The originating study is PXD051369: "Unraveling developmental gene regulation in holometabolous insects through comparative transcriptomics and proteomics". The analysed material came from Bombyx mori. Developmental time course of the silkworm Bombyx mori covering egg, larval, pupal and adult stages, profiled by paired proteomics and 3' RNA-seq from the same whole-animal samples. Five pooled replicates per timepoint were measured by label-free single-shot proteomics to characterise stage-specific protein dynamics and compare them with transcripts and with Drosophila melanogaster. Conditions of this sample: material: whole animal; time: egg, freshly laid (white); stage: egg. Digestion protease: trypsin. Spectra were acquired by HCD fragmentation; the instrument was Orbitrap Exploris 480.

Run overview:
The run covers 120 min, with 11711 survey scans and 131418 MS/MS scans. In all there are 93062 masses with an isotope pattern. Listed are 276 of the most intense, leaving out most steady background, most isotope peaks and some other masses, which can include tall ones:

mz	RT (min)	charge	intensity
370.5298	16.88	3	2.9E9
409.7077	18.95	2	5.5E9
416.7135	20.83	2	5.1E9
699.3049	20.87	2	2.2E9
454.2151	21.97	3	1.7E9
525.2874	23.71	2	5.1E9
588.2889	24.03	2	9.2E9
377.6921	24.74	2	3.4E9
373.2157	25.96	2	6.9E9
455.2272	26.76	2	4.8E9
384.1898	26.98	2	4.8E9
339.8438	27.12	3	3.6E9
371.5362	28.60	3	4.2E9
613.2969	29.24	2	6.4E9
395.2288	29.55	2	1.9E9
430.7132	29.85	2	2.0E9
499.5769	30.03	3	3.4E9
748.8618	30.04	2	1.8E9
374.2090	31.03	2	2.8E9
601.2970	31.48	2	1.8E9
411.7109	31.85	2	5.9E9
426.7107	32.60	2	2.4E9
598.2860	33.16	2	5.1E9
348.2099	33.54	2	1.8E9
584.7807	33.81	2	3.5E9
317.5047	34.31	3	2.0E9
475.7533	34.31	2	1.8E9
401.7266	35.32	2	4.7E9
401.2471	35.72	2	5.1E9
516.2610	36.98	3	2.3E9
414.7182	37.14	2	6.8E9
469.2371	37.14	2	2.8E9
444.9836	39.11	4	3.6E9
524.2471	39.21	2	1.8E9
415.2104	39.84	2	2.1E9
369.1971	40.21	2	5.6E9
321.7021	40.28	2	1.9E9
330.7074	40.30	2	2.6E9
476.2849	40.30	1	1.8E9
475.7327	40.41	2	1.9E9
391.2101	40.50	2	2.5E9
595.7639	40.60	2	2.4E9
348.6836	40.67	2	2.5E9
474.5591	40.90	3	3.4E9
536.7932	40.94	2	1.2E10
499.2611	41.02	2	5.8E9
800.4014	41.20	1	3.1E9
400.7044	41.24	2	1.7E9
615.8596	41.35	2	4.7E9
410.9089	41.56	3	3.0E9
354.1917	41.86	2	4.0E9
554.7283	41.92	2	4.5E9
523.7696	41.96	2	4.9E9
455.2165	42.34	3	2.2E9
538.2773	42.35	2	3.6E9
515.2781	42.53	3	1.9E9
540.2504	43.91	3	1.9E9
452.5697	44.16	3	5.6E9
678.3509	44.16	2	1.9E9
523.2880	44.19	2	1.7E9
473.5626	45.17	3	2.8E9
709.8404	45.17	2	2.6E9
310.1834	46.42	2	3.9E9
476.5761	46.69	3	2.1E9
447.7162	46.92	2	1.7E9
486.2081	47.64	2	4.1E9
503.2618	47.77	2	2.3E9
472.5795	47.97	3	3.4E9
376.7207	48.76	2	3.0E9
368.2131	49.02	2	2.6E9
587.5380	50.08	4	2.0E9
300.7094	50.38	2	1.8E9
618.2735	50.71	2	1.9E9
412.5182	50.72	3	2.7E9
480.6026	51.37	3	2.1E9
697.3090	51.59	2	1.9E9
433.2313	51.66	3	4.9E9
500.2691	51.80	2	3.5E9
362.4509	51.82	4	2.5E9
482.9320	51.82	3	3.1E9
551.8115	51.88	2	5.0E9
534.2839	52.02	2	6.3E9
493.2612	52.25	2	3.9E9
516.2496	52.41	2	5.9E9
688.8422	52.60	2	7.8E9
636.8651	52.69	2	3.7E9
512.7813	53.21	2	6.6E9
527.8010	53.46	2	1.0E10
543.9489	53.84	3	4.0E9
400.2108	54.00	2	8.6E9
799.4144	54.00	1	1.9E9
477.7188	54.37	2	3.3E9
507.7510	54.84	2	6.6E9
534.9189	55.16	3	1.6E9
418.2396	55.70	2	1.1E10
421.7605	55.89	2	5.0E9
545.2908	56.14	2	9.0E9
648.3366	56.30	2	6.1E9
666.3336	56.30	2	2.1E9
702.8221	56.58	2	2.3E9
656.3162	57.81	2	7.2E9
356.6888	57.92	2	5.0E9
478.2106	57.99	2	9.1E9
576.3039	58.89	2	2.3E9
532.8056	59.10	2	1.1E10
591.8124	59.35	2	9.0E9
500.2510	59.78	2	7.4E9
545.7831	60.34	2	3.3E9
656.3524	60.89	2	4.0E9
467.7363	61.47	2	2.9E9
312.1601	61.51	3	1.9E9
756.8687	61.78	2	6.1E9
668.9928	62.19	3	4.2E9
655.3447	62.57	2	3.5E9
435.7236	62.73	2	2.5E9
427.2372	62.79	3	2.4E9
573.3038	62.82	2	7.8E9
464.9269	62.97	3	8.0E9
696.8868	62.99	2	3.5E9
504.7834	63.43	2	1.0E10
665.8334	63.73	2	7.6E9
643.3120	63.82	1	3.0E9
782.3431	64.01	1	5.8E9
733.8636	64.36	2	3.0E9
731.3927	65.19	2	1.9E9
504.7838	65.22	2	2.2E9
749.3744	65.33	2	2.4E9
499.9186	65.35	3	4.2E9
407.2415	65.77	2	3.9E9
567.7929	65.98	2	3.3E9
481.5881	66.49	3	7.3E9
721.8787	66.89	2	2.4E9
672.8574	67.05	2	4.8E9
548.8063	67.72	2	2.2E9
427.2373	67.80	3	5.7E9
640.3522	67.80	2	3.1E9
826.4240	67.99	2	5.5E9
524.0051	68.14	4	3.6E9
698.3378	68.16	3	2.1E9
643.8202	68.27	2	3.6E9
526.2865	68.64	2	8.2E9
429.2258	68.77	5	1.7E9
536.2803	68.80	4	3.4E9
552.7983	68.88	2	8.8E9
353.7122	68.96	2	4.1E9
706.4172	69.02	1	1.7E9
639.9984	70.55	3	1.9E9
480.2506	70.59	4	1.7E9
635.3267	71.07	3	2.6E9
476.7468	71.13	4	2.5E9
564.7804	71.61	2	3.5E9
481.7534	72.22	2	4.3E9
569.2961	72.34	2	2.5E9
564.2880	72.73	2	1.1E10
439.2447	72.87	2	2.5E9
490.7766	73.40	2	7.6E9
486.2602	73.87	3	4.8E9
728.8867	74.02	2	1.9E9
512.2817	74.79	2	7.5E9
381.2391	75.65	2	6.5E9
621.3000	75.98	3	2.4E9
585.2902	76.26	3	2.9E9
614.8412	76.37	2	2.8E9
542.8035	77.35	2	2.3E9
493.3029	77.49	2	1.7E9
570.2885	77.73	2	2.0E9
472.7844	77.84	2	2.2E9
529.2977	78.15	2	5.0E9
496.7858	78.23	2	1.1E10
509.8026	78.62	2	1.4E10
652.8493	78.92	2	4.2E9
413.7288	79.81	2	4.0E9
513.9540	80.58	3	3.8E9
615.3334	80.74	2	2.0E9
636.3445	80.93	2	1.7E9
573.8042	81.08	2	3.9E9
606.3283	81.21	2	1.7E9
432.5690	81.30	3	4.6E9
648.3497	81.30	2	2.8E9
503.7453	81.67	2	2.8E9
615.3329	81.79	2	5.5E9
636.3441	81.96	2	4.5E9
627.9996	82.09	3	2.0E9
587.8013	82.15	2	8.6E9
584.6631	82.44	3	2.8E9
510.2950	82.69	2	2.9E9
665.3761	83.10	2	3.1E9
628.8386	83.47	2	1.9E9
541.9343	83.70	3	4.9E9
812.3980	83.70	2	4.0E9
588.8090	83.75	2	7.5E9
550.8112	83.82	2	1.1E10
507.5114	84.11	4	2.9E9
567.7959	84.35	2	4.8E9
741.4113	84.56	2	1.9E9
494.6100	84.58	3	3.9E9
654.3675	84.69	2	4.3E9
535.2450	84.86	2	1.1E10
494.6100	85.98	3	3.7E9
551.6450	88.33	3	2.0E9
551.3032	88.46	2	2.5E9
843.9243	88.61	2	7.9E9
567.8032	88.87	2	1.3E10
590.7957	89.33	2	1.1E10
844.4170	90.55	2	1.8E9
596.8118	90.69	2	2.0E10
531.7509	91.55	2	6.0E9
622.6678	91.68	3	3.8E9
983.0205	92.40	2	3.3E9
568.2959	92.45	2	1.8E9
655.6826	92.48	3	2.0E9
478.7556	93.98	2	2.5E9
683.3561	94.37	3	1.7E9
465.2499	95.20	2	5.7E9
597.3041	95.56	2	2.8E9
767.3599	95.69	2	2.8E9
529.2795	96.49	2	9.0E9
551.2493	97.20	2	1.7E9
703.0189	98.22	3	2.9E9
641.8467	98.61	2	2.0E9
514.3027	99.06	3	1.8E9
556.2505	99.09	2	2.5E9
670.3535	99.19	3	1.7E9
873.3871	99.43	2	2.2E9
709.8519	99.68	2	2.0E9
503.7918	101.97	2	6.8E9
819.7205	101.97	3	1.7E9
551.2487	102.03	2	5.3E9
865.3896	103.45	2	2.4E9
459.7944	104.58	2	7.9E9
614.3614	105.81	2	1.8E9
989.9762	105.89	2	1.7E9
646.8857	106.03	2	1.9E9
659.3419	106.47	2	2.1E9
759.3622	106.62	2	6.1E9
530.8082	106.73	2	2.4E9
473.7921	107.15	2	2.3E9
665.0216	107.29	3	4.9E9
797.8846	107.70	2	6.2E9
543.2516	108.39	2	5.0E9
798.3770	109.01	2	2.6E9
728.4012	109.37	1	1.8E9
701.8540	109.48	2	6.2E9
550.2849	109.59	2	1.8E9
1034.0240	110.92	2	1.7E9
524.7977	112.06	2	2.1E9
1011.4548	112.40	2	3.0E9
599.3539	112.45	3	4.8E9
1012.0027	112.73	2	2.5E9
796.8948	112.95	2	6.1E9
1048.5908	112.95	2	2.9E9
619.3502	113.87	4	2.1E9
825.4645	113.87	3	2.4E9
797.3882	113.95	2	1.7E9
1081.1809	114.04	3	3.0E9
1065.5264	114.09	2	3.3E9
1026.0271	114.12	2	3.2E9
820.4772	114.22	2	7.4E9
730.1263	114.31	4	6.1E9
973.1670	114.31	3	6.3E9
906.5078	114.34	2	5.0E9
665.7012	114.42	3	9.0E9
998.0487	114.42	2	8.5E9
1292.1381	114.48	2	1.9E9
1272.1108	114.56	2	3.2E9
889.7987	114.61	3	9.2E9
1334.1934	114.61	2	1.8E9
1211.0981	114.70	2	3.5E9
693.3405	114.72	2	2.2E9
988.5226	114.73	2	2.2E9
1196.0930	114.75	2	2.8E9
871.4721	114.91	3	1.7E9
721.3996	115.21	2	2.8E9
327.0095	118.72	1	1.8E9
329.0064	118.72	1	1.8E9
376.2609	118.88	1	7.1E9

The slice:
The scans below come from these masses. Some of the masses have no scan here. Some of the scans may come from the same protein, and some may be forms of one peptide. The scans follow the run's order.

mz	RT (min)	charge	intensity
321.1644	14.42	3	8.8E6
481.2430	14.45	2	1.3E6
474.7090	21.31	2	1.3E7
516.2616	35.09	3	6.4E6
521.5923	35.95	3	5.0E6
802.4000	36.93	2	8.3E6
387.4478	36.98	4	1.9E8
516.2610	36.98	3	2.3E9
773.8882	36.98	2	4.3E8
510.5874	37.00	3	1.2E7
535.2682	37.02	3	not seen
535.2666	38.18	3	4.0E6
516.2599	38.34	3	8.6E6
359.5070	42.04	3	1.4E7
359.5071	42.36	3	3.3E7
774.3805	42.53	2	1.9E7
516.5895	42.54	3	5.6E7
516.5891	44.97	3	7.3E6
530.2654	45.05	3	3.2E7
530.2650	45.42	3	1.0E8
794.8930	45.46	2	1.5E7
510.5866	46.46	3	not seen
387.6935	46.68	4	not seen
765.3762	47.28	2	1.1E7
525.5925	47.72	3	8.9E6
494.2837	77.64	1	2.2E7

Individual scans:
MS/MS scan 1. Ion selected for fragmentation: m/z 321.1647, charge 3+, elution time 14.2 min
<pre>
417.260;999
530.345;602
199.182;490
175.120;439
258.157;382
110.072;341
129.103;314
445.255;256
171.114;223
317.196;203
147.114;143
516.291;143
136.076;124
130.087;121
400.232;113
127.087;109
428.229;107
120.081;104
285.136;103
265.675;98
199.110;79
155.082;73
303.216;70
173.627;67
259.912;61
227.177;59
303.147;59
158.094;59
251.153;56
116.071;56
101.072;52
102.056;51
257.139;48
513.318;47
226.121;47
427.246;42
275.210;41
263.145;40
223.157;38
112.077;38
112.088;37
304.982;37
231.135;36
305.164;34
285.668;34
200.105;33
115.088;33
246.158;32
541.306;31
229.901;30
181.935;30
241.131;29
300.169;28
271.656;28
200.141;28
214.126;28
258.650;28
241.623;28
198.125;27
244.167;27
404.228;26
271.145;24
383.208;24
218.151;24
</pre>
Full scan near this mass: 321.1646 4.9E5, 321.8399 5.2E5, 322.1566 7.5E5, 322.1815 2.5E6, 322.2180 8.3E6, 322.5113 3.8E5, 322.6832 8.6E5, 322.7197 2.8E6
Best candidate: HFTDDAKK - 50%
Assigned peaks: imm(H) = 110.07 | imm(F) = 120.08 | y1-H2O = 129.10 | y1-NH3 = 130.09 | y1 = 147.11 | y3^2 = 173.63 | a2 = 257.14 | y2 = 275.21 | b2 = 285.14

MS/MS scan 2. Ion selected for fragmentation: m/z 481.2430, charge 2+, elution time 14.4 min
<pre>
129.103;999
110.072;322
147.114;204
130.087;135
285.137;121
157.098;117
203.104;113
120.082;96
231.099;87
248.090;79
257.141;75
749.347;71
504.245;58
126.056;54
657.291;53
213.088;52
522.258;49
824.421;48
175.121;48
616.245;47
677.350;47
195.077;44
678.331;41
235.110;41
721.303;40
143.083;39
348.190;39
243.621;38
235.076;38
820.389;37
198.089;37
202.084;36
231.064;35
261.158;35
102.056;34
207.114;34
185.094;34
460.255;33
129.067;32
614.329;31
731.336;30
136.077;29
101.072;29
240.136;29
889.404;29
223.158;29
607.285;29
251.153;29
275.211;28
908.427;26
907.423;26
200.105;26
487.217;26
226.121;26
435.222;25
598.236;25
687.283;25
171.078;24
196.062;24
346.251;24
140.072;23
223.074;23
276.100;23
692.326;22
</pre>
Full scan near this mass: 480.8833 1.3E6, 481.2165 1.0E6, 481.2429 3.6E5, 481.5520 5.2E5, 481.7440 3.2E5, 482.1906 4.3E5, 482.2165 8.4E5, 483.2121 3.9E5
Best candidate: HFTDDAKK - 98%
Assigned peaks: imm(H) = 110.07 | imm(F) = 120.08 | y1-H2O = 129.10 | y1-NH3 = 130.09 | y1 = 147.11 | a2 = 257.14 | y2 = 275.21 | b2 = 285.14 | y3 = 346.25 | b5-H2O = 598.24 | b5 = 616.25 | y6 = 677.35 | b6 = 687.28 | y7 = 824.42

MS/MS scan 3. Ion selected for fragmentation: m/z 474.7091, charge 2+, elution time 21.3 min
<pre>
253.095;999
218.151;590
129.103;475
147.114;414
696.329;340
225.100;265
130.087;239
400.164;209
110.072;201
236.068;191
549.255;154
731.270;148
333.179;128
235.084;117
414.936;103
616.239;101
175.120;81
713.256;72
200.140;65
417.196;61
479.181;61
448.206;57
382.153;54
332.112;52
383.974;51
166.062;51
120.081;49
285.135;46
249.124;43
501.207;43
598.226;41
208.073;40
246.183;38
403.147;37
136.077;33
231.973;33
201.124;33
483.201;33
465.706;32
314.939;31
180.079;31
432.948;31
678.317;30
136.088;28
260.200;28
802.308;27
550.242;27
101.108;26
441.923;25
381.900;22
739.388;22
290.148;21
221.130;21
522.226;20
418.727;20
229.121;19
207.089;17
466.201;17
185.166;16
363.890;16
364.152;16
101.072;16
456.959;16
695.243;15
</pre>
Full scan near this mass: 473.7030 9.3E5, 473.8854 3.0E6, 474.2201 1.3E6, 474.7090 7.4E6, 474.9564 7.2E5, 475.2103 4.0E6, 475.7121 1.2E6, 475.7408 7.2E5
Best candidate: DHFTDDAK - 99%
Assigned peaks: imm(K) = 101.11 | imm(H) = 110.07 | imm(F) = 120.08 | y1-H2O = 129.10 | y1-NH3 = 130.09 | y1 = 147.11 | y2-H2O = 200.14 | y2-NH3 = 201.12 | y2 = 218.15 | FT-CO internal = 221.13 | a2 = 225.10 | b2-H2O = 235.08 | FT internal = 249.12 | b2 = 253.10 | HF internal = 285.14 | TDD internal = 332.11 | y3 = 333.18 | FTD internal = 364.15 | b3-H2O = 382.15 | b3 = 400.16 | TDDA internal = 403.15 | y7^2 = 417.20 | y4 = 448.21 | prec-H2O^2 = 465.71 | prec-NH3^2 = 466.20 | FTDD internal = 479.18 | b4-H2O = 483.20 | b4 = 501.21 | y5 = 549.26 | b5-H2O = 598.23 | b5 = 616.24 | y6-H2O = 678.32 | y6 = 696.33 | b6-H2O = 713.26 | b6 = 731.27 | b7 = 802.31

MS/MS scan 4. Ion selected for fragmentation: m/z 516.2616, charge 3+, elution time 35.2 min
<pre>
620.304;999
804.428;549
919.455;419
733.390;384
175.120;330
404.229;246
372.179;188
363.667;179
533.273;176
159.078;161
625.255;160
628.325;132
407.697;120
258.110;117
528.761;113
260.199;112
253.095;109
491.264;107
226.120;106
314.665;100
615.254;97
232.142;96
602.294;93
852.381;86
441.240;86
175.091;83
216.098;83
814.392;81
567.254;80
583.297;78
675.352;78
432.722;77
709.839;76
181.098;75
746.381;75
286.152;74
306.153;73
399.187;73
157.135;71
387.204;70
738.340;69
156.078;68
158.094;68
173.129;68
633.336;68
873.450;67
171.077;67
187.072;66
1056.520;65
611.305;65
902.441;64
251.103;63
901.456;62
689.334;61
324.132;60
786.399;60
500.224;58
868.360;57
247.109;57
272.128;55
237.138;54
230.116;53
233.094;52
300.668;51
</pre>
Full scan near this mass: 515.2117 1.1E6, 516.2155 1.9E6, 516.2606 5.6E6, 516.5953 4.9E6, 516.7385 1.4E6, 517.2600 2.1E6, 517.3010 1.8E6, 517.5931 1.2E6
Best candidate: KNTFHDAISETQR - 99%
Assigned peaks: y1-NH3 = 158.09 | DA-CO internal = 159.08 | y1 = 175.12 | DA internal = 187.07 | NT internal = 216.10 | b2-NH3 = 226.12 | TQ internal = 230.12 | HD internal = 253.10 | y2-NH3 = 286.15 | b5-NH3^2 = 306.15 | b5^2 = 314.67 | HDA internal = 324.13 | b6-NH3^2 = 363.67 | b6^2 = 372.18 | y3-NH3 = 387.20 | b7-NH3^2 = 399.19 | y3 = 404.23 | b7^2 = 407.70 | b4 = 491.26 | y9^2 = 528.76 | y4 = 533.27 | y10^2 = 602.29 | b5-NH3 = 611.31 | y5 = 620.30 | b5 = 628.33 | y12^2 = 709.84 | y6 = 733.39 | a7 = 786.40 | y7 = 804.43 | b7 = 814.39 | y8 = 919.46 | y9 = 1056.52

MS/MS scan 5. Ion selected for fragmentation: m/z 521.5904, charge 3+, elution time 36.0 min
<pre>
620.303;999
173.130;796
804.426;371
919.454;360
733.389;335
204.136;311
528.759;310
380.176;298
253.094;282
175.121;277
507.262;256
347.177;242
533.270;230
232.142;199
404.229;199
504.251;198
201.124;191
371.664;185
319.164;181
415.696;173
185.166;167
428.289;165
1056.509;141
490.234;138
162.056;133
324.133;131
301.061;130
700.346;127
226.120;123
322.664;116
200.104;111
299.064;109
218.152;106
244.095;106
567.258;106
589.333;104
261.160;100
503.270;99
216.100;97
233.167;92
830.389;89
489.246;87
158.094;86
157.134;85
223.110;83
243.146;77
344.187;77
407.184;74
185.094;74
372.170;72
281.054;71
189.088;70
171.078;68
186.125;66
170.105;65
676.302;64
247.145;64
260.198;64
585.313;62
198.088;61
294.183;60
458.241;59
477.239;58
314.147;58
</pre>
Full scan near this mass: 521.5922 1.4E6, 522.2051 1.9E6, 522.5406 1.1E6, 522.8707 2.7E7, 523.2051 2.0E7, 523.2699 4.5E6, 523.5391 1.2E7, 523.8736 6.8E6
Best candidate: unidentified

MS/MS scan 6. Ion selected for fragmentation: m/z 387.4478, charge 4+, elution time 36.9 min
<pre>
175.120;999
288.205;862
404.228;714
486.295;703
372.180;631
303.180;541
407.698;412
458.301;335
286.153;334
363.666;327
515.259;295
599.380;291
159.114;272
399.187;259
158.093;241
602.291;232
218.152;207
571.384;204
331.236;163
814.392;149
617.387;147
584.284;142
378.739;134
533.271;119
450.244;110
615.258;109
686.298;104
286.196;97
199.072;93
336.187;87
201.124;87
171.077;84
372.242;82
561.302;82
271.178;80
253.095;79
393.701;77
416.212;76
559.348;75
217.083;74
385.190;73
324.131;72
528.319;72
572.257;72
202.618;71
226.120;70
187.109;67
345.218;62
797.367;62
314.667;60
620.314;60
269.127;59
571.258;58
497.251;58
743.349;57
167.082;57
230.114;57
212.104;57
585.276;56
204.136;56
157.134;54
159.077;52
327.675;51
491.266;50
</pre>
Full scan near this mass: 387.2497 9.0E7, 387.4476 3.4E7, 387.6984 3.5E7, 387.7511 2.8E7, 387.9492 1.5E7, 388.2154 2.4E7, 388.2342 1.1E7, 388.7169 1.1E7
The same neutral mass as scan 4, at another charge, but 2 min later. Recurring here: scan 4's b5^2, b6^2, b7, b7^2, y1, y3, y4 and y10^2.
Best candidate: KNTFHDAISETQR - 99%
Assigned peaks: y1-NH3 = 158.09 | y1 = 175.12 | SE-H2O internal = 199.07 | IS internal = 201.12 | y3^2 = 202.62 | TQ-H2O internal = 212.10 | SE internal = 217.08 | b2-NH3 = 226.12 | TQ internal = 230.11 | HD internal = 253.10 | y2-NH3 = 286.15 | y2 = 303.18 | b5^2 = 314.67 | HDA internal = 324.13 | b6-NH3^2 = 363.67 | b6^2 = 372.18 | b7-NH3^2 = 399.19 | y3 = 404.23 | b7^2 = 407.70 | b4 = 491.27 | y4-H2O = 515.26 | y4 = 533.27 | y10^2 = 602.29 | b6 = 743.35 | b7-NH3 = 797.37 | b7 = 814.39

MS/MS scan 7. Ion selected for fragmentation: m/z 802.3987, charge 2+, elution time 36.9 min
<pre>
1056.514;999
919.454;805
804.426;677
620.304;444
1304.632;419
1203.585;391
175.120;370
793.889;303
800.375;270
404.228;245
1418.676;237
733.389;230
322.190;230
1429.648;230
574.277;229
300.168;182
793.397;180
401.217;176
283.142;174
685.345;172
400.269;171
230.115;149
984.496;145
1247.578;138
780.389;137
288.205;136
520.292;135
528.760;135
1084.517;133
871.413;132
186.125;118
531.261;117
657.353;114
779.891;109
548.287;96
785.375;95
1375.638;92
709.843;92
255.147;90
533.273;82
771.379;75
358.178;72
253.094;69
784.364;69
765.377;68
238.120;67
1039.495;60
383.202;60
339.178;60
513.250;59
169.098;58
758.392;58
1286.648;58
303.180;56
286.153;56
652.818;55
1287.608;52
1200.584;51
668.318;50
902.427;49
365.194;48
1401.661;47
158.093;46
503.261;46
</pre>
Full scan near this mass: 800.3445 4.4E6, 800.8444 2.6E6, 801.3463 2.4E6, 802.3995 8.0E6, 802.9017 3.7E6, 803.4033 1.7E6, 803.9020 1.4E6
Compared with scan 4, the neutral mass is about 57.02 Da heavier. The peaks in common include scan 4's y4, y5, y6, y7, y8, y9, y9^2 and y12^2. Moved by the same mass: scan 4's b4 to 548.29, b5 to 685.35, b7 to 871.41.
Best candidate: [+57.0215]-KNTFHDAISETQR - 85%; else K[+57.0215]NTFHDAISETQR - 5%
The site of the modification is ambiguous.
Assigned peaks under the best match: y1-NH3 = 158.09 | y1 = 175.12 | b1 = 186.13 | TQ internal = 230.12 | HD internal = 253.09 | b2-NH3 = 283.14 | y2-NH3 = 286.15 | b2 = 300.17 | y2 = 303.18 | b3-H2O = 383.20 | b3 = 401.22 | y3 = 404.23 | a4 = 520.29 | y9^2 = 528.76 | b4-NH3 = 531.26 | y4 = 533.27 | b4 = 548.29 | y5 = 620.30 | y11^2 = 652.82 | a5 = 657.35 | b5-NH3 = 668.32 | b5 = 685.35 | y12^2 = 709.84 | y6 = 733.39 | prec-H2O^2 = 793.40 | prec-NH3^2 = 793.89 | b6 = 800.38 | y7 = 804.43 | b7 = 871.41 | y8-NH3 = 902.43 | y8 = 919.45 | b8 = 984.50 | y9-NH3 = 1039.50 | y9 = 1056.51 | y10 = 1203.59 | y11-NH3 = 1287.61 | y11 = 1304.63 | y12-NH3 = 1401.66 | y12 = 1418.68

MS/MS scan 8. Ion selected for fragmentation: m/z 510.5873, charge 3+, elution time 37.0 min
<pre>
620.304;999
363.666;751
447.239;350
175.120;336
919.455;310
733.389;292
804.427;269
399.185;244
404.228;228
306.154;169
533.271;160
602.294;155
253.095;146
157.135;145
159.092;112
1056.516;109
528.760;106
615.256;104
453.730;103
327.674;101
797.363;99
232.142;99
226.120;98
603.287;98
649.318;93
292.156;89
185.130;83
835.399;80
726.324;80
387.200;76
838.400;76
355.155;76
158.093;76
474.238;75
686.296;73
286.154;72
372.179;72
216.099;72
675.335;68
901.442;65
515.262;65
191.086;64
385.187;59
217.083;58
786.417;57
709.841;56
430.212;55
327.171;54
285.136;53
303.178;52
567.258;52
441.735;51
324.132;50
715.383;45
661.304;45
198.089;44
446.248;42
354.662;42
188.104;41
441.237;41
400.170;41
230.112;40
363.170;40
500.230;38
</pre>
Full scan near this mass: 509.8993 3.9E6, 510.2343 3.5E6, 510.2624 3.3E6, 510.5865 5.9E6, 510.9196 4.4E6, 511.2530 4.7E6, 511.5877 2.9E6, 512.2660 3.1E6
Against scan 6, this peptide measures about 17.02 Da lighter. The peaks in common include that scan's y1, y2, y3, y4 and y10^2. Moved by the same mass, divided by the ion's charge: scan 6's b4 to 474.24, b5^2 to 306.15, b6 to 726.32, b6^2 to 363.67, b7 to 797.36.
Best candidate: KN[-17.0265]TFHDAISETQR - 50%
Assigned peaks: AI-CO internal = 157.14 | y1-NH3 = 158.09 | y1 = 175.12 | AI internal = 185.13 | SE internal = 217.08 | b2 = 226.12 | HD internal = 253.10 | FH internal = 285.14 | y2-NH3 = 286.15 | y2 = 303.18 | b5^2 = 306.15 | HDA internal = 324.13 | b3 = 327.17 | b6-H2O^2 = 354.66 | b6-NH3^2 = 355.16 | b6^2 = 363.67 | y3-NH3 = 387.20 | b7^2 = 399.19 | y3 = 404.23 | b4 = 474.24 | y4-H2O = 515.26 | y9^2 = 528.76 | y4 = 533.27 | y10^2 = 602.29 | y5 = 620.30 | y6-H2O = 715.38 | b6 = 726.32 | y6 = 733.39 | y7-H2O = 786.42 | b7 = 797.36 | y7 = 804.43 | y8-H2O = 901.44 | y8 = 919.46 | y9 = 1056.52

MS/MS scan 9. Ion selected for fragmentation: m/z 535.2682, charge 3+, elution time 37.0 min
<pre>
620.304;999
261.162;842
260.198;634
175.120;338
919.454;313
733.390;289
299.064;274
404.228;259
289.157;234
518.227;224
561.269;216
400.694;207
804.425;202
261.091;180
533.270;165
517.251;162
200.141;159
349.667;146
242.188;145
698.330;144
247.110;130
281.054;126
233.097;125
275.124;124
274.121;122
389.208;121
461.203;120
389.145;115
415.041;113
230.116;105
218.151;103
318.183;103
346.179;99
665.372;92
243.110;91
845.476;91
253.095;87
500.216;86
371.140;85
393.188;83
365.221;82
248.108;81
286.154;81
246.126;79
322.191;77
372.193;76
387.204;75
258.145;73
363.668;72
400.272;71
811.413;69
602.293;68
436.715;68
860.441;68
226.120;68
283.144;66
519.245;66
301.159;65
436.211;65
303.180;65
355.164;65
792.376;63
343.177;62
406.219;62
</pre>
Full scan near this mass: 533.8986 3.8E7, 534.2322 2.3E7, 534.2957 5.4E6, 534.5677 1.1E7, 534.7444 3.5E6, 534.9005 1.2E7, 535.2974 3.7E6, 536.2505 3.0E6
Best candidate: KNTFH[+57.0215]DAISETQR - 35%; else K[+57.0215]NTFHDAISETQR - 25%; else [+57.0215]-KNTFHDAISETQR - 10%
The site of the modification is ambiguous.
Assigned peaks under the best match: y1 = 175.12 | b2-NH3 = 226.12 | y2-NH3 = 286.15 | y2 = 303.18 | b5^2 = 343.18 | y3-NH3 = 387.20 | b6^2 = 400.69 | y3 = 404.23 | b7^2 = 436.21 | b7^2 isotope = 436.72 | y4 = 533.27 | y5-H2O = 602.29 | y5 = 620.30 | y6 = 733.39 | y7 = 804.43 | y8 = 919.45

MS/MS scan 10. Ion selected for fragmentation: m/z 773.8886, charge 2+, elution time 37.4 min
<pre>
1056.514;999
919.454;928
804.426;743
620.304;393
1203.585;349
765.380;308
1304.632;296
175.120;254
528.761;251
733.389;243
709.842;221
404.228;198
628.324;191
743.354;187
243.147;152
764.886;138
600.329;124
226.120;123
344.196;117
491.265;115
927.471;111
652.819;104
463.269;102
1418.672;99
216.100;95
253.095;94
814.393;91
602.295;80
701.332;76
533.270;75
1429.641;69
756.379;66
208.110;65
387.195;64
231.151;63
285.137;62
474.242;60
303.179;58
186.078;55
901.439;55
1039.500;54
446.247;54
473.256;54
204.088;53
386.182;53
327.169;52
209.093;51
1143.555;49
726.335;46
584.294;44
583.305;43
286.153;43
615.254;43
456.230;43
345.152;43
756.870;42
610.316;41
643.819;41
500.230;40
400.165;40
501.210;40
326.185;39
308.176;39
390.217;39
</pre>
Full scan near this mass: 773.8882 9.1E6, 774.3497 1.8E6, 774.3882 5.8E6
The same neutral mass as scan 4, at another charge, but 2 min later. The peaks in common include scan 4's y5, y6, y7, y8, y9, y9^2, y10^2 and y12^2.
Best candidate: KNTFHDAISETQR - 99%
Assigned peaks: y1 = 175.12 | NT internal = 216.10 | b2-NH3 = 226.12 | b2 = 243.15 | HD internal = 253.10 | FH internal = 285.14 | y2-NH3 = 286.15 | y2 = 303.18 | b3-H2O = 326.19 | b3-NH3 = 327.17 | b3 = 344.20 | TFH internal = 386.18 | FHD internal = 400.17 | y3 = 404.23 | a4 = 463.27 | b4-H2O = 473.26 | b4-NH3 = 474.24 | b4 = 491.27 | NTFH internal = 500.23 | TFHD internal = 501.21 | y9^2 = 528.76 | y4 = 533.27 | a5 = 600.33 | y10^2 = 602.30 | b5-H2O = 610.32 | y5 = 620.30 | b5 = 628.32 | y11-H2O^2 = 643.82 | y11^2 = 652.82 | y12-NH3^2 = 701.33 | y12^2 = 709.84 | y6 = 733.39 | b6 = 743.35 | prec-H2O^2 = 764.89 | prec-NH3^2 = 765.38 | y7 = 804.43 | b7 = 814.39 | y8-H2O = 901.44 | y8 = 919.45 | b8 = 927.47 | y9 = 1056.51 | b10 = 1143.56 | y10 = 1203.59 | y11 = 1304.63 | y12 = 1418.67

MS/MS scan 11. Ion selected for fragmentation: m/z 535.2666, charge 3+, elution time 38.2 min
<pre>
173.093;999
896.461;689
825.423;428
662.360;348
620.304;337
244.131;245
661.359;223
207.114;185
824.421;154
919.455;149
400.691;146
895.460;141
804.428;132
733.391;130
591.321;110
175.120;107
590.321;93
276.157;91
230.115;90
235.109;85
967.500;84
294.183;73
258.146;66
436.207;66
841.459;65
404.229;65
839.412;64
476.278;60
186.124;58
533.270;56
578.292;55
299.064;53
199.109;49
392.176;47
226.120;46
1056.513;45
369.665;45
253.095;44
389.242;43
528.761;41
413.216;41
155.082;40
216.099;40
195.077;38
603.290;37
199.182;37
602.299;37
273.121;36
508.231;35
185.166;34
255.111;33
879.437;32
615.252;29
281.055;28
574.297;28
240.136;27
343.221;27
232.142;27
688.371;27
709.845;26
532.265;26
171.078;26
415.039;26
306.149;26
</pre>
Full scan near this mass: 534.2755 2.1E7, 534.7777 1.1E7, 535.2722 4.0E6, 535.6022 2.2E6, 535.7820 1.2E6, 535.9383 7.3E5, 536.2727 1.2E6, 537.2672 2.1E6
Same neutral mass as scan 7, in a different charge state. A modification may sit on another residue here, which would move the fragments between the two sites. Shared peaks include scan 7's y4, y5, y6, y7, y8, y9, y9^2 and y12^2.
Best candidate: K[+57.0215]NTFHDAISETQR - 85%; else [+57.0215]-KNTFHDAISETQR - 5%
The site of the modification is ambiguous.
Assigned peaks under the best match: y1 = 175.12 | b6-NH3^2 = 392.18 | b6^2 = 400.69 | y3 = 404.23 | b7^2 = 436.21 | y9^2 = 528.76 | y4 = 533.27 | y10^2 = 602.30 | y5 = 620.30 | y12^2 = 709.85 | y6 = 733.39 | y7 = 804.43 | y8 = 919.46 | y9 = 1056.51

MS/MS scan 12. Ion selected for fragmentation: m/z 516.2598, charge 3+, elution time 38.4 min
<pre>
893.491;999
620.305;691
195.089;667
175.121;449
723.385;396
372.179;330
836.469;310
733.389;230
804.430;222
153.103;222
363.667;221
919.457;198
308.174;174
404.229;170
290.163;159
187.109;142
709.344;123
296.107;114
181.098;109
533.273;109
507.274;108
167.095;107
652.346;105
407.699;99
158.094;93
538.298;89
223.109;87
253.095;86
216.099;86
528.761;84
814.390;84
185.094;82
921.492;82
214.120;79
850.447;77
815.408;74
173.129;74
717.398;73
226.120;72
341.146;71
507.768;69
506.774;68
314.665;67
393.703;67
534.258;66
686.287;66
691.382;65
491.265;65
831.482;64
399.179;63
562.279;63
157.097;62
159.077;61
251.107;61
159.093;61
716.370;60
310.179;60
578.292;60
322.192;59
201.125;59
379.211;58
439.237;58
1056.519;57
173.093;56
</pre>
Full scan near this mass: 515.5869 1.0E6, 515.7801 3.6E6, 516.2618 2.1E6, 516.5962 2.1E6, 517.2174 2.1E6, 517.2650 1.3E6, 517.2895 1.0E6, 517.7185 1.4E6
The same neutral mass as scan 6, at another charge, but 2 min later. Shared peaks include scan 6's b4, b5^2, b6^2, b7, b7^2, y1, y3 and y4.
Best candidate: KNTFHDAISETQR - 99%
Assigned peaks: y1-NH3 = 158.09 | y1 = 175.12 | b2-NH3 = 226.12 | b5^2 = 314.67 | b6-NH3^2 = 363.67 | b6^2 = 372.18 | y3 = 404.23 | b7^2 = 407.70 | b4 = 491.27 | y9^2 = 528.76 | y4 = 533.27 | y5 = 620.31 | y6-NH3 = 716.37 | y6 = 733.39 | y7 = 804.43 | b7 = 814.39 | y8 = 919.46 | y9 = 1056.52
Probably mixed in: HGIANVTYR (2+, m/z 515.78): b2 = 195.09 | b3 = 308.17 | b4 = 379.21 | y3 = 439.24 | y5 = 652.35 | y6 = 723.39 | y7 = 836.47 | y8 = 893.49

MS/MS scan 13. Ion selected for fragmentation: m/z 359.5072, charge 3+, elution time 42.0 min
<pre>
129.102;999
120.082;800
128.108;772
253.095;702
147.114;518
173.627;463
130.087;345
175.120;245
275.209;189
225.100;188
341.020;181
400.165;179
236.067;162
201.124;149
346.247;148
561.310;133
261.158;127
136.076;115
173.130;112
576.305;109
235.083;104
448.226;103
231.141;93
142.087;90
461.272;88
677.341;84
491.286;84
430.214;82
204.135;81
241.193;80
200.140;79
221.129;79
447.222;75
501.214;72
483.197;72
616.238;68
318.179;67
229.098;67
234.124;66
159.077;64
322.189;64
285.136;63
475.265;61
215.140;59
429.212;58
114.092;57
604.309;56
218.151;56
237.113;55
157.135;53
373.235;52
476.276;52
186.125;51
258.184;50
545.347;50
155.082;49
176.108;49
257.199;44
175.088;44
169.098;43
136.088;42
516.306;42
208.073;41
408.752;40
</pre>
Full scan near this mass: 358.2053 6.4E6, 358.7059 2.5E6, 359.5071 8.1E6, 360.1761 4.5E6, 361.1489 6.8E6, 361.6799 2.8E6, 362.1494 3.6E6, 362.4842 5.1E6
Against scan 2, this peptide measures about 115.03 Da heavier. The peaks in common include that scan's y1, y2 and y3. Shifted by that mass: scan 2's b2 to 400.17 (b3 here).
Best candidate: DHFTDDAKK - 99%
Assigned peaks: imm(F) = 120.08 | y1-H2O = 129.10 | y1-NH3 = 130.09 | y1 = 147.11 | y3^2 = 173.63 | AK internal = 200.14 | a2 = 225.10 | y4^2 = 231.14 | b2-H2O = 235.08 | b2 = 253.10 | y2-H2O = 257.20 | y2-NH3 = 258.18 | y2 = 275.21 | HF internal = 285.14 | y3 = 346.25 | b3 = 400.17 | y4 = 461.27 | b4-H2O = 483.20 | b4 = 501.21 | y5 = 576.31 | b5 = 616.24

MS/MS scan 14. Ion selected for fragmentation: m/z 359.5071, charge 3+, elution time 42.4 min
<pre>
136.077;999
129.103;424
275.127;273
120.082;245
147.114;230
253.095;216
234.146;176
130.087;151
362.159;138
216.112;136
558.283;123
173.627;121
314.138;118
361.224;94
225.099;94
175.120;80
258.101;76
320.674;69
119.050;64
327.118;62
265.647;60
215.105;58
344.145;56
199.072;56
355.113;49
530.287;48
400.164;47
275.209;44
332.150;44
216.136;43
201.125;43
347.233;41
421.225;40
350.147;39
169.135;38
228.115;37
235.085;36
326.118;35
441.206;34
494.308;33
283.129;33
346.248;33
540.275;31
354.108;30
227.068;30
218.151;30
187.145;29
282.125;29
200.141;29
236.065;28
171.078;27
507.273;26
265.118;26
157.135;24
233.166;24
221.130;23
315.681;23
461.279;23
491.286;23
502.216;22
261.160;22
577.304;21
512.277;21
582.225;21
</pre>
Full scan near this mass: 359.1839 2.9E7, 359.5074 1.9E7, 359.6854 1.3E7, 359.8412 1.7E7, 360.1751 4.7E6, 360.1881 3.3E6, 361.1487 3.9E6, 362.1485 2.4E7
The same precursor as scan 13 and at about the same time. Shared peaks include scan 13's b2, b3, y1, y2, y3, y3^2 and y4.
Best candidate: DHFTDDAKK - 99%
Assigned peaks: imm(F) = 120.08 | y1-H2O = 129.10 | y1-NH3 = 130.09 | y1 = 147.11 | y3^2 = 173.63 | a2 = 225.10 | b2-H2O = 235.09 | b2 = 253.10 | y2 = 275.21 | y3 = 346.25 | b3 = 400.16 | y4 = 461.28

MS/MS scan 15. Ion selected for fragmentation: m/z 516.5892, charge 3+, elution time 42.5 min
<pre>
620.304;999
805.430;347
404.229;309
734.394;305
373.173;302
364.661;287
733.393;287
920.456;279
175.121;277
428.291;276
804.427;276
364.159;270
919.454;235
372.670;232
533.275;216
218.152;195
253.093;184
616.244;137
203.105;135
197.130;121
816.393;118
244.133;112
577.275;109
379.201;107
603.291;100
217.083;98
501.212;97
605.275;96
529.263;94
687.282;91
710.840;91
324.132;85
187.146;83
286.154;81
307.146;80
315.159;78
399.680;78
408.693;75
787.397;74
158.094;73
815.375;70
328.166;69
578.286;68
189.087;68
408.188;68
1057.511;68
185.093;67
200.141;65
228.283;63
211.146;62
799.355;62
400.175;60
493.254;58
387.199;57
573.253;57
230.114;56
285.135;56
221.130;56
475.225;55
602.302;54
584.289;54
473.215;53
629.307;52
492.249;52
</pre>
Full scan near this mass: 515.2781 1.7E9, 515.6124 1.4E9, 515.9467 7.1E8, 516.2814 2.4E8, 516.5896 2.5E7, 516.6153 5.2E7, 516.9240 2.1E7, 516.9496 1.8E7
Compared with scan 4, this peptide measures about 0.98 Da heavier. The peaks in common include scan 4's y1, y3, y4, y5, y6, y7, y8 and y10^2. Moved by the same mass, divided by the ion's charge: that scan's b4 to 492.25, b5 to 629.31, b5^2 to 315.16, b6^2 to 372.67, b7 to 815.38.
Best candidate: KN[+0.9840]TFHDAISETQR - 98%
Assigned peaks: y1-NH3 = 158.09 | y1 = 175.12 | N[+0.9840]T-CO internal = 189.09 | N[+0.9840]T internal = 217.08 | TQ internal = 230.11 | b2 = 244.13 | HD internal = 253.09 | FH internal = 285.14 | y2-NH3 = 286.15 | b5^2 = 315.16 | HDA internal = 324.13 | b6-NH3^2 = 364.16 | b6^2 = 372.67 | y3-NH3 = 387.20 | b7-NH3^2 = 399.68 | y3 = 404.23 | b7^2 = 408.19 | b4-NH3 = 475.23 | b4 = 492.25 | N[+0.9840]TFH internal = 501.21 | y4 = 533.28 | y10^2 = 602.30 | y5 = 620.30 | b5 = 629.31 | y6 = 733.39 | y7-NH3 = 787.40 | y7 = 804.43 | b7 = 815.38 | y8 = 919.45

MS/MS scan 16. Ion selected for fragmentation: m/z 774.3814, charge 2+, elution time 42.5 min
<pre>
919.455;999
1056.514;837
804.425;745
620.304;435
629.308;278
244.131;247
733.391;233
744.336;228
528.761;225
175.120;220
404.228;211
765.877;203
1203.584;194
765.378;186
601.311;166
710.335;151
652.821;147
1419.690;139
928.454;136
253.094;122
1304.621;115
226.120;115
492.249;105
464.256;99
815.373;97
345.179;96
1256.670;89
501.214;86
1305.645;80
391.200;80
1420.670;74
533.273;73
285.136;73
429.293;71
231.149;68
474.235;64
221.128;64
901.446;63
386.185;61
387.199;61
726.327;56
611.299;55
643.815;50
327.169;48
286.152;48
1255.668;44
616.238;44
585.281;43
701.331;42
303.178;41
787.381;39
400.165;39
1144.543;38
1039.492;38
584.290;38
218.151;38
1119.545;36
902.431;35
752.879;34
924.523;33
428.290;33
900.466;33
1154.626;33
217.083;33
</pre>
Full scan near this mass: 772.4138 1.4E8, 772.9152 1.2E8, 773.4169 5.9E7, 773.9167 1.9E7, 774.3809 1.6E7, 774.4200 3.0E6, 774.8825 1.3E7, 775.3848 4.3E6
Same neutral mass as scan 15, in a different charge state and at about the same time. Shared peaks include scan 15's b7, y1, y3, y4, y5, y6, y7 and y8.
Best candidate: KN[+0.9840]TFHDAISETQR - 99%
Assigned peaks: y1 = 175.12 | N[+0.9840]T internal = 217.08 | b2-H2O = 226.12 | b2 = 244.13 | HD internal = 253.09 | FH internal = 285.14 | y2-NH3 = 286.15 | y2 = 303.18 | b3-H2O = 327.17 | b3 = 345.18 | TFH internal = 386.19 | y3-NH3 = 387.20 | FHD internal = 400.17 | y3 = 404.23 | a4 = 464.26 | b4-H2O = 474.24 | b4 = 492.25 | N[+0.9840]TFH internal = 501.21 | y9^2 = 528.76 | y4 = 533.27 | a5 = 601.31 | b5-H2O = 611.30 | y5 = 620.30 | b5 = 629.31 | y11-H2O^2 = 643.82 | y11^2 = 652.82 | y12-H2O^2 = 701.33 | y12^2 = 710.34 | b6-H2O = 726.33 | y6 = 733.39 | b6 = 744.34 | prec-H2O^2 = 765.38 | prec-H2O^2 isotope = 765.88 | a7 = 787.38 | y7 = 804.43 | b7 = 815.37 | a8 = 900.47 | y8-H2O = 901.45 | y8-NH3 = 902.43 | y8 = 919.46 | b8 = 928.45 | y9-NH3 = 1039.49 | y9 = 1056.51 | b10 = 1144.54 | y10 = 1203.58 | y11 = 1304.62

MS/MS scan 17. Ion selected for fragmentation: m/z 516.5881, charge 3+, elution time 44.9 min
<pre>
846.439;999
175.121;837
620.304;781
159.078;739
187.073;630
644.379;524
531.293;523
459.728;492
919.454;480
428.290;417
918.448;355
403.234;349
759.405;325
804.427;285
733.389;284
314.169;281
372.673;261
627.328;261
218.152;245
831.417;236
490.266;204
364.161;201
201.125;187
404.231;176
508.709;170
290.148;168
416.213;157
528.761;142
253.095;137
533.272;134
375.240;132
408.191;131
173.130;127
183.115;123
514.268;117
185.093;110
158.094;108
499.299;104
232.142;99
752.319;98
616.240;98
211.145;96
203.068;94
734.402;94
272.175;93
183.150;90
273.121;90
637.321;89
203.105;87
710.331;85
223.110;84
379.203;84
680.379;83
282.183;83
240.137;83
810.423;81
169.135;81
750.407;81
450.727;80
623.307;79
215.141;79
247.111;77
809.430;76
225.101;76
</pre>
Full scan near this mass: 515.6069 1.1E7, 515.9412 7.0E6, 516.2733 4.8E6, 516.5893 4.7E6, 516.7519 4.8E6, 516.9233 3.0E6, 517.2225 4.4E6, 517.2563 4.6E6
Same precursor as scan 15, but 2 min later. Recurring here: scan 15's b7^2, y1, y3, y4, y5, y6, y7 and y8.
Best candidate: KN[+0.9840]TFHDAISETQR - 95%
Assigned peaks: y1-NH3 = 158.09 | y1 = 175.12 | b6-NH3^2 = 364.16 | b6^2 = 372.67 | y3 = 404.23 | b7^2 = 408.19 | y9^2 = 528.76 | y4 = 533.27 | y5 = 620.30 | y12^2 = 710.33 | y6 = 733.39 | y7 = 804.43 | y8 = 919.45

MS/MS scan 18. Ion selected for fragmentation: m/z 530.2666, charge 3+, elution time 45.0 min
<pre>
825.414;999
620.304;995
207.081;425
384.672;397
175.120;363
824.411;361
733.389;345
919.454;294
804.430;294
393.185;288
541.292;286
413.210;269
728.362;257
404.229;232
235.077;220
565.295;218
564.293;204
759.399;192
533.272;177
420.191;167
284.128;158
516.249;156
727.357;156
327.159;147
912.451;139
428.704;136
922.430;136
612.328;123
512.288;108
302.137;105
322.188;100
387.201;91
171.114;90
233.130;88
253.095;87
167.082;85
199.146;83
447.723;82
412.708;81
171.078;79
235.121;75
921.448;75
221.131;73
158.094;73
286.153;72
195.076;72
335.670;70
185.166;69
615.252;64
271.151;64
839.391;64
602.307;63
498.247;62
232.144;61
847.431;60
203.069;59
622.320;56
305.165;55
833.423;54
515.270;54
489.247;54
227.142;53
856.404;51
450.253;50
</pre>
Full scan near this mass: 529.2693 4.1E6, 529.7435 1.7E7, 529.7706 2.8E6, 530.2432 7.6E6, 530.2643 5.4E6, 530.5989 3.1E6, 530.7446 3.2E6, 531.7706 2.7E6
Against scan 11, this peptide measures about 15.00 Da lighter. The peaks in common include scan 11's y1, y3, y5, y6, y7 and y8. Shifted by that mass, divided by the ion's charge: that scan's b6^2 to 393.19, b7^2 to 428.70.
Best candidate: [+42.0106]-KNTFHDAISETQR - 85%
Assigned peaks: y1-NH3 = 158.09 | b1 = 171.11 | y1 = 175.12 | HD internal = 253.10 | y2-NH3 = 286.15 | b5-NH3^2 = 327.16 | b5^2 = 335.67 | b6-NH3^2 = 384.67 | y3-NH3 = 387.20 | b6^2 = 393.19 | y3 = 404.23 | b7-NH3^2 = 420.19 | b7^2 = 428.70 | b4-H2O = 515.27 | b4-NH3 = 516.25 | b4 = 533.27 | y5 = 620.30 | y6 = 733.39 | y7 = 804.43 | b7 = 856.40 | y8 = 919.45

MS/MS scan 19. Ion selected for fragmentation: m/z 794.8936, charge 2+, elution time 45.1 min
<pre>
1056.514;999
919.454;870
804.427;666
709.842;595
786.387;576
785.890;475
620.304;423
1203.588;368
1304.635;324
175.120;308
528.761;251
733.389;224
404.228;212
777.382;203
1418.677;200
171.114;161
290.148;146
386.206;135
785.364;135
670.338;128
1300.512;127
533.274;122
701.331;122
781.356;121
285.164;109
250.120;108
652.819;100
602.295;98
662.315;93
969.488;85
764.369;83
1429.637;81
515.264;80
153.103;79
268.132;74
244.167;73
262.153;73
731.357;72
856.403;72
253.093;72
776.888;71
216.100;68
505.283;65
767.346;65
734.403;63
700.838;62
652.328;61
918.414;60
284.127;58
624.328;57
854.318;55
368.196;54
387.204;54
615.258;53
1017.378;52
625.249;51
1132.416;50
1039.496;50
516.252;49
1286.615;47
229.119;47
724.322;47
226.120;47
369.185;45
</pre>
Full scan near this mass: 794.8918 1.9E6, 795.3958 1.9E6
The same neutral mass as scan 18, at another charge and at about the same time. The peaks in common include that scan's b4, b7, y1, y3, y5, y6, y7 and y8.
Best candidate: [+42.0106]-KNTFHDAISETQR - 90%
Assigned peaks: b1 = 171.11 | y1 = 175.12 | NT internal = 216.10 | HD internal = 253.09 | b2-NH3 = 268.13 | b3-H2O = 368.20 | b3 = 386.21 | y3-NH3 = 387.20 | y3 = 404.23 | a4 = 505.28 | b4-H2O = 515.26 | b4-NH3 = 516.25 | b9^2 = 528.76 | b4 = 533.27 | y10^2 = 602.30 | y5 = 620.30 | b5-H2O = 652.33 | y11^2 = 652.82 | b5 = 670.34 | y12-H2O^2 = 700.84 | y12-NH3^2 = 701.33 | y12^2 = 709.84 | y6 = 733.39 | b6-H2O = 767.35 | b6 = 785.36 | prec-H2O^2 = 785.89 | prec-NH3^2 = 786.39 | y7 = 804.43 | b7 = 856.40 | y8 = 919.45 | b8 = 969.49 | b9-NH3 = 1039.50 | b9 = 1056.51 | y10 = 1203.59 | b11 = 1286.62 | y11 = 1304.64 | y12 = 1418.68

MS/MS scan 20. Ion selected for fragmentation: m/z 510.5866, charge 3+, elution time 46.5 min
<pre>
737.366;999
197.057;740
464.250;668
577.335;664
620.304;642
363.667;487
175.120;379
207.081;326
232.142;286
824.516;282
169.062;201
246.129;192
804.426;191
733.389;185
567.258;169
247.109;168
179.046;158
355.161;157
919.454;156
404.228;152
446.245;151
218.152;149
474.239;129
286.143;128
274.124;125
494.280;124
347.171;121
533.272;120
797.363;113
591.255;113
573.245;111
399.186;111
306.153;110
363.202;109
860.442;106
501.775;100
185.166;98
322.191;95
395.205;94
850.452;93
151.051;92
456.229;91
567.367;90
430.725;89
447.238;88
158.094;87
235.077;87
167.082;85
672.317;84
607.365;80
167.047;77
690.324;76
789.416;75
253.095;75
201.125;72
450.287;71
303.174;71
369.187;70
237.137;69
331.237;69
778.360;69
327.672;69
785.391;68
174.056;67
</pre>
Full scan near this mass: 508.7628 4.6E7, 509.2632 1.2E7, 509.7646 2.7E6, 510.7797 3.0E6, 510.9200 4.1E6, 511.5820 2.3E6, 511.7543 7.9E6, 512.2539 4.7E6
Relative to scan 12, the neutral mass is about 17.02 Da lighter. Recurring here: that scan's y1, y3, y4, y5, y6, y7 and y8. Shifted by that mass, divided by the ion's charge: scan 12's b4 to 474.24, b5^2 to 306.15, b6^2 to 363.67, b7 to 797.36, b7^2 to 399.19.
Best candidate: KN[-17.0265]TFHDAISETQR - 70%
Assigned peaks: y1-NH3 = 158.09 | y1 = 175.12 | b5^2 = 306.15 | b6^2 = 363.67 | b7^2 = 399.19 | y3 = 404.23 | a4 = 446.25 | b4-H2O = 456.23 | b4 = 474.24 | y4 = 533.27 | y5 = 620.30 | y6 = 733.39 | b7 = 797.36 | y7 = 804.43 | y8 = 919.45

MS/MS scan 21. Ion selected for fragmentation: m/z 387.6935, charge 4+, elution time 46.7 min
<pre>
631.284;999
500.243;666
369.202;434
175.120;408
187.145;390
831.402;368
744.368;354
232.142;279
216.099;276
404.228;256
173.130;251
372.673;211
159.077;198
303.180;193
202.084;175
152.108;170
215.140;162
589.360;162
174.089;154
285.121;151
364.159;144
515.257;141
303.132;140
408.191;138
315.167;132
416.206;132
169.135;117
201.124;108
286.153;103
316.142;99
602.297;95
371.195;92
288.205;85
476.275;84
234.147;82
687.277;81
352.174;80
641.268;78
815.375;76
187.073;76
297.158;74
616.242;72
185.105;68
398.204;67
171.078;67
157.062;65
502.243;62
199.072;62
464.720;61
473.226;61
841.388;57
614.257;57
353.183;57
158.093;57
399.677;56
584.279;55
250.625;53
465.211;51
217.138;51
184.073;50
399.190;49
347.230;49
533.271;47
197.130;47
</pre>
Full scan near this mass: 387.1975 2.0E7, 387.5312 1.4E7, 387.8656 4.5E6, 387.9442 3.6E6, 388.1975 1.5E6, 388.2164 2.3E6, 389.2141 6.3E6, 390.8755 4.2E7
The same neutral mass as scan 15, in a different charge state, but 4 min later. Recurring here: scan 15's b6^2, b7, b7^2, y1, y3, y4 and y10^2.
Best candidate: KN[+0.9840]TFHDAISETQR - 90%
Assigned peaks: y1-NH3 = 158.09 | y1 = 175.12 | y2-NH3 = 286.15 | y2 = 303.18 | b6-NH3^2 = 364.16 | b6^2 = 372.67 | b7-H2O^2 = 399.19 | b7-NH3^2 = 399.68 | y3 = 404.23 | b7^2 = 408.19 | y4-H2O = 515.26 | y4 = 533.27 | y10^2 = 602.30 | b7 = 815.38

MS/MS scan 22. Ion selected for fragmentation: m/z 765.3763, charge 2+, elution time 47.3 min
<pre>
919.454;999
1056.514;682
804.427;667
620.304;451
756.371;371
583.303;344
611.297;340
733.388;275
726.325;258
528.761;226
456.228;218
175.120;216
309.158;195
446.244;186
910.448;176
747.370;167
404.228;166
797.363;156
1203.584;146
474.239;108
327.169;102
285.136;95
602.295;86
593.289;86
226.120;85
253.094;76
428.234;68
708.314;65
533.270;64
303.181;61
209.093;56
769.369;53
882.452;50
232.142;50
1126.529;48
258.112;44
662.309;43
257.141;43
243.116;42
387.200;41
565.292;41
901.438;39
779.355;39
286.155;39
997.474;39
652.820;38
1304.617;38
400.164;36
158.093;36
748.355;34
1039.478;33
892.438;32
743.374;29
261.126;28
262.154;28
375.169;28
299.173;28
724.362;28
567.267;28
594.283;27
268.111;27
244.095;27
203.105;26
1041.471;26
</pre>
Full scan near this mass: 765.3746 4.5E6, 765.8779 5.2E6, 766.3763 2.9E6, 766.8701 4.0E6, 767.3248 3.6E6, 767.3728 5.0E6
Relative to scan 12, this peptide measures about 17.02 Da lighter. The peaks in common include that scan's y3, y4, y5, y6, y7, y8, y9 and y9^2. Shifted by that mass: that scan's b4 to 474.24, b7 to 797.36.
Best candidate: KN[-17.0265]TFHDAISETQR - 70%
Assigned peaks: y1-NH3 = 158.09 | y1 = 175.12 | b2-NH3 = 209.09 | b2 = 226.12 | HD internal = 253.09 | FH-CO internal = 257.14 | FH internal = 285.14 | y2-NH3 = 286.16 | a3 = 299.17 | y2 = 303.18 | b3-H2O = 309.16 | b3 = 327.17 | y3-NH3 = 387.20 | FHD internal = 400.16 | y3 = 404.23 | a4 = 446.24 | b4-H2O = 456.23 | b4 = 474.24 | y9^2 = 528.76 | y4 = 533.27 | a5 = 583.30 | b5-H2O = 593.29 | y10^2 = 602.30 | b5 = 611.30 | y5 = 620.30 | y11^2 = 652.82 | b6-H2O = 708.31 | b6 = 726.33 | y6 = 733.39 | prec-H2O^2 = 756.37 | a7 = 769.37 | b7-H2O = 779.36 | b7 = 797.36 | y7 = 804.43 | a8 = 882.45 | b8-H2O = 892.44 | y8-H2O = 901.44 | b8 = 910.45 | y8 = 919.45 | b9 = 997.47 | y9-NH3 = 1039.48 | y9 = 1056.51 | b10 = 1126.53 | y10 = 1203.58

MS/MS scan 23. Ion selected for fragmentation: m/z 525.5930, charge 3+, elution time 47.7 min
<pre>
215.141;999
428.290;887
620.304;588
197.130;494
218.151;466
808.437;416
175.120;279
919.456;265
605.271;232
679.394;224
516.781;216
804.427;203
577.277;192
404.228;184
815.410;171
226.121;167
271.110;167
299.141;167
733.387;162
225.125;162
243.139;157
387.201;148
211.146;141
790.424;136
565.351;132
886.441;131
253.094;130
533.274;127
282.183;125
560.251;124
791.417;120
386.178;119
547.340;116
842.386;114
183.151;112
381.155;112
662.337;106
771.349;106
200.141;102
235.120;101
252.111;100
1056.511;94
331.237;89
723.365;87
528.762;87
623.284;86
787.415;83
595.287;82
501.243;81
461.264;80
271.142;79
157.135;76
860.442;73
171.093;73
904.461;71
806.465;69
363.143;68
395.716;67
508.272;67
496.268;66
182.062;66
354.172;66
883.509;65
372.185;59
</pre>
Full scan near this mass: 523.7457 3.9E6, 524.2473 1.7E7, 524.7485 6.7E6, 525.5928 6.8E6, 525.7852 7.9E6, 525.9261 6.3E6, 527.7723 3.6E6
Relative to scan 4, the neutral mass is about 27.99 Da heavier. Recurring here: scan 4's y3, y4, y5, y6, y7, y8, y9 and y9^2. Shifted by that mass, divided by the ion's charge: scan 4's b6^2 to 386.18, b7 to 842.39.
Best candidate: K[+27.9949]NTFHDAISETQR - 80%; else KNT[+27.9949]FHDAISETQR - 5%; else [+27.9949]-KNTFHDAISETQR - 5%
The site of the modification is ambiguous.
Assigned peaks under the best match: y1 = 175.12 | b2 = 271.14 | b6^2 = 386.18 | y3-NH3 = 387.20 | y3 = 404.23 | y9^2 = 528.76 | y4 = 533.27 | b10-H2O^2 = 577.28 | y5 = 620.30 | y6 = 733.39 | b6 = 771.35 | y7 = 804.43 | b7 = 842.39 | y8 = 919.46 | y9 = 1056.51

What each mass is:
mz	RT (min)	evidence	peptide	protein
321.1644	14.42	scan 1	HFTDDAKK (only a guess)	Egg-specific protein (Q17219), if the peptide is right
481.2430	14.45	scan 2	HFTDDAKK	Egg-specific protein (Q17219)
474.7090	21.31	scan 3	DHFTDDAK	Egg-specific protein (Q17219)
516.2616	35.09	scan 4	KNTFHDAISETQR	Egg-specific protein (Q17219)
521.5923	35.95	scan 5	unknown	-
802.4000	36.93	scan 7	[+57.0215]-KNTFHDAISETQR (site uncertain)	Egg-specific protein (Q17219)
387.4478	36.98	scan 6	KNTFHDAISETQR	Egg-specific protein (Q17219)
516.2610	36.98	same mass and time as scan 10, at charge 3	KNTFHDAISETQR	Egg-specific protein (Q17219)
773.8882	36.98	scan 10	KNTFHDAISETQR	Egg-specific protein (Q17219)
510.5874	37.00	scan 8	KN[-17.0265]TFHDAISETQR (uncertain)	Egg-specific protein (Q17219), if the peptide is right
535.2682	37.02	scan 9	KNTFH[+57.0215]DAISETQR (only a guess)	Egg-specific protein (Q17219), if the peptide is right
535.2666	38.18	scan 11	K[+57.0215]NTFHDAISETQR (site uncertain)	Egg-specific protein (Q17219)
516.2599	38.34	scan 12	KNTFHDAISETQR	Egg-specific protein (Q17219)
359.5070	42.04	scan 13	DHFTDDAKK	Egg-specific protein (Q17219)
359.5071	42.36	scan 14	DHFTDDAKK	Egg-specific protein (Q17219)
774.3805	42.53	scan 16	KN[+0.9840]TFHDAISETQR	Egg-specific protein (Q17219)
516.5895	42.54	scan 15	KN[+0.9840]TFHDAISETQR	Egg-specific protein (Q17219)
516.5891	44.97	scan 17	KN[+0.9840]TFHDAISETQR	Egg-specific protein (Q17219)
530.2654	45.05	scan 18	[+42.0106]-KNTFHDAISETQR	Egg-specific protein (Q17219)
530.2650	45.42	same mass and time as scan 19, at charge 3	[+42.0106]-KNTFHDAISETQR	Egg-specific protein (Q17219)
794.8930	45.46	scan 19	[+42.0106]-KNTFHDAISETQR	Egg-specific protein (Q17219)
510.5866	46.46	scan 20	KN[-17.0265]TFHDAISETQR (uncertain)	Egg-specific protein (Q17219), if the peptide is right
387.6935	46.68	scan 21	KN[+0.9840]TFHDAISETQR	Egg-specific protein (Q17219)
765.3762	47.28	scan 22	KN[-17.0265]TFHDAISETQR (uncertain)	Egg-specific protein (Q17219), if the peptide is right
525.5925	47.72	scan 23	K[+27.9949]NTFHDAISETQR (site uncertain)	Egg-specific protein (Q17219)
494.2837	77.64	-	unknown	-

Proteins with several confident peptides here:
- Scans 2, 3, 4, 6, 7, 10, 11, 12, 13, 14, 15, 16, 17, 18, 19, 21 and 23: 4 peptides of Egg-specific protein (693022, Q17219). These scans cover residues 162-182 of its 559 residues. Scans 1, 8, 9, 20 and 22 may belong here too.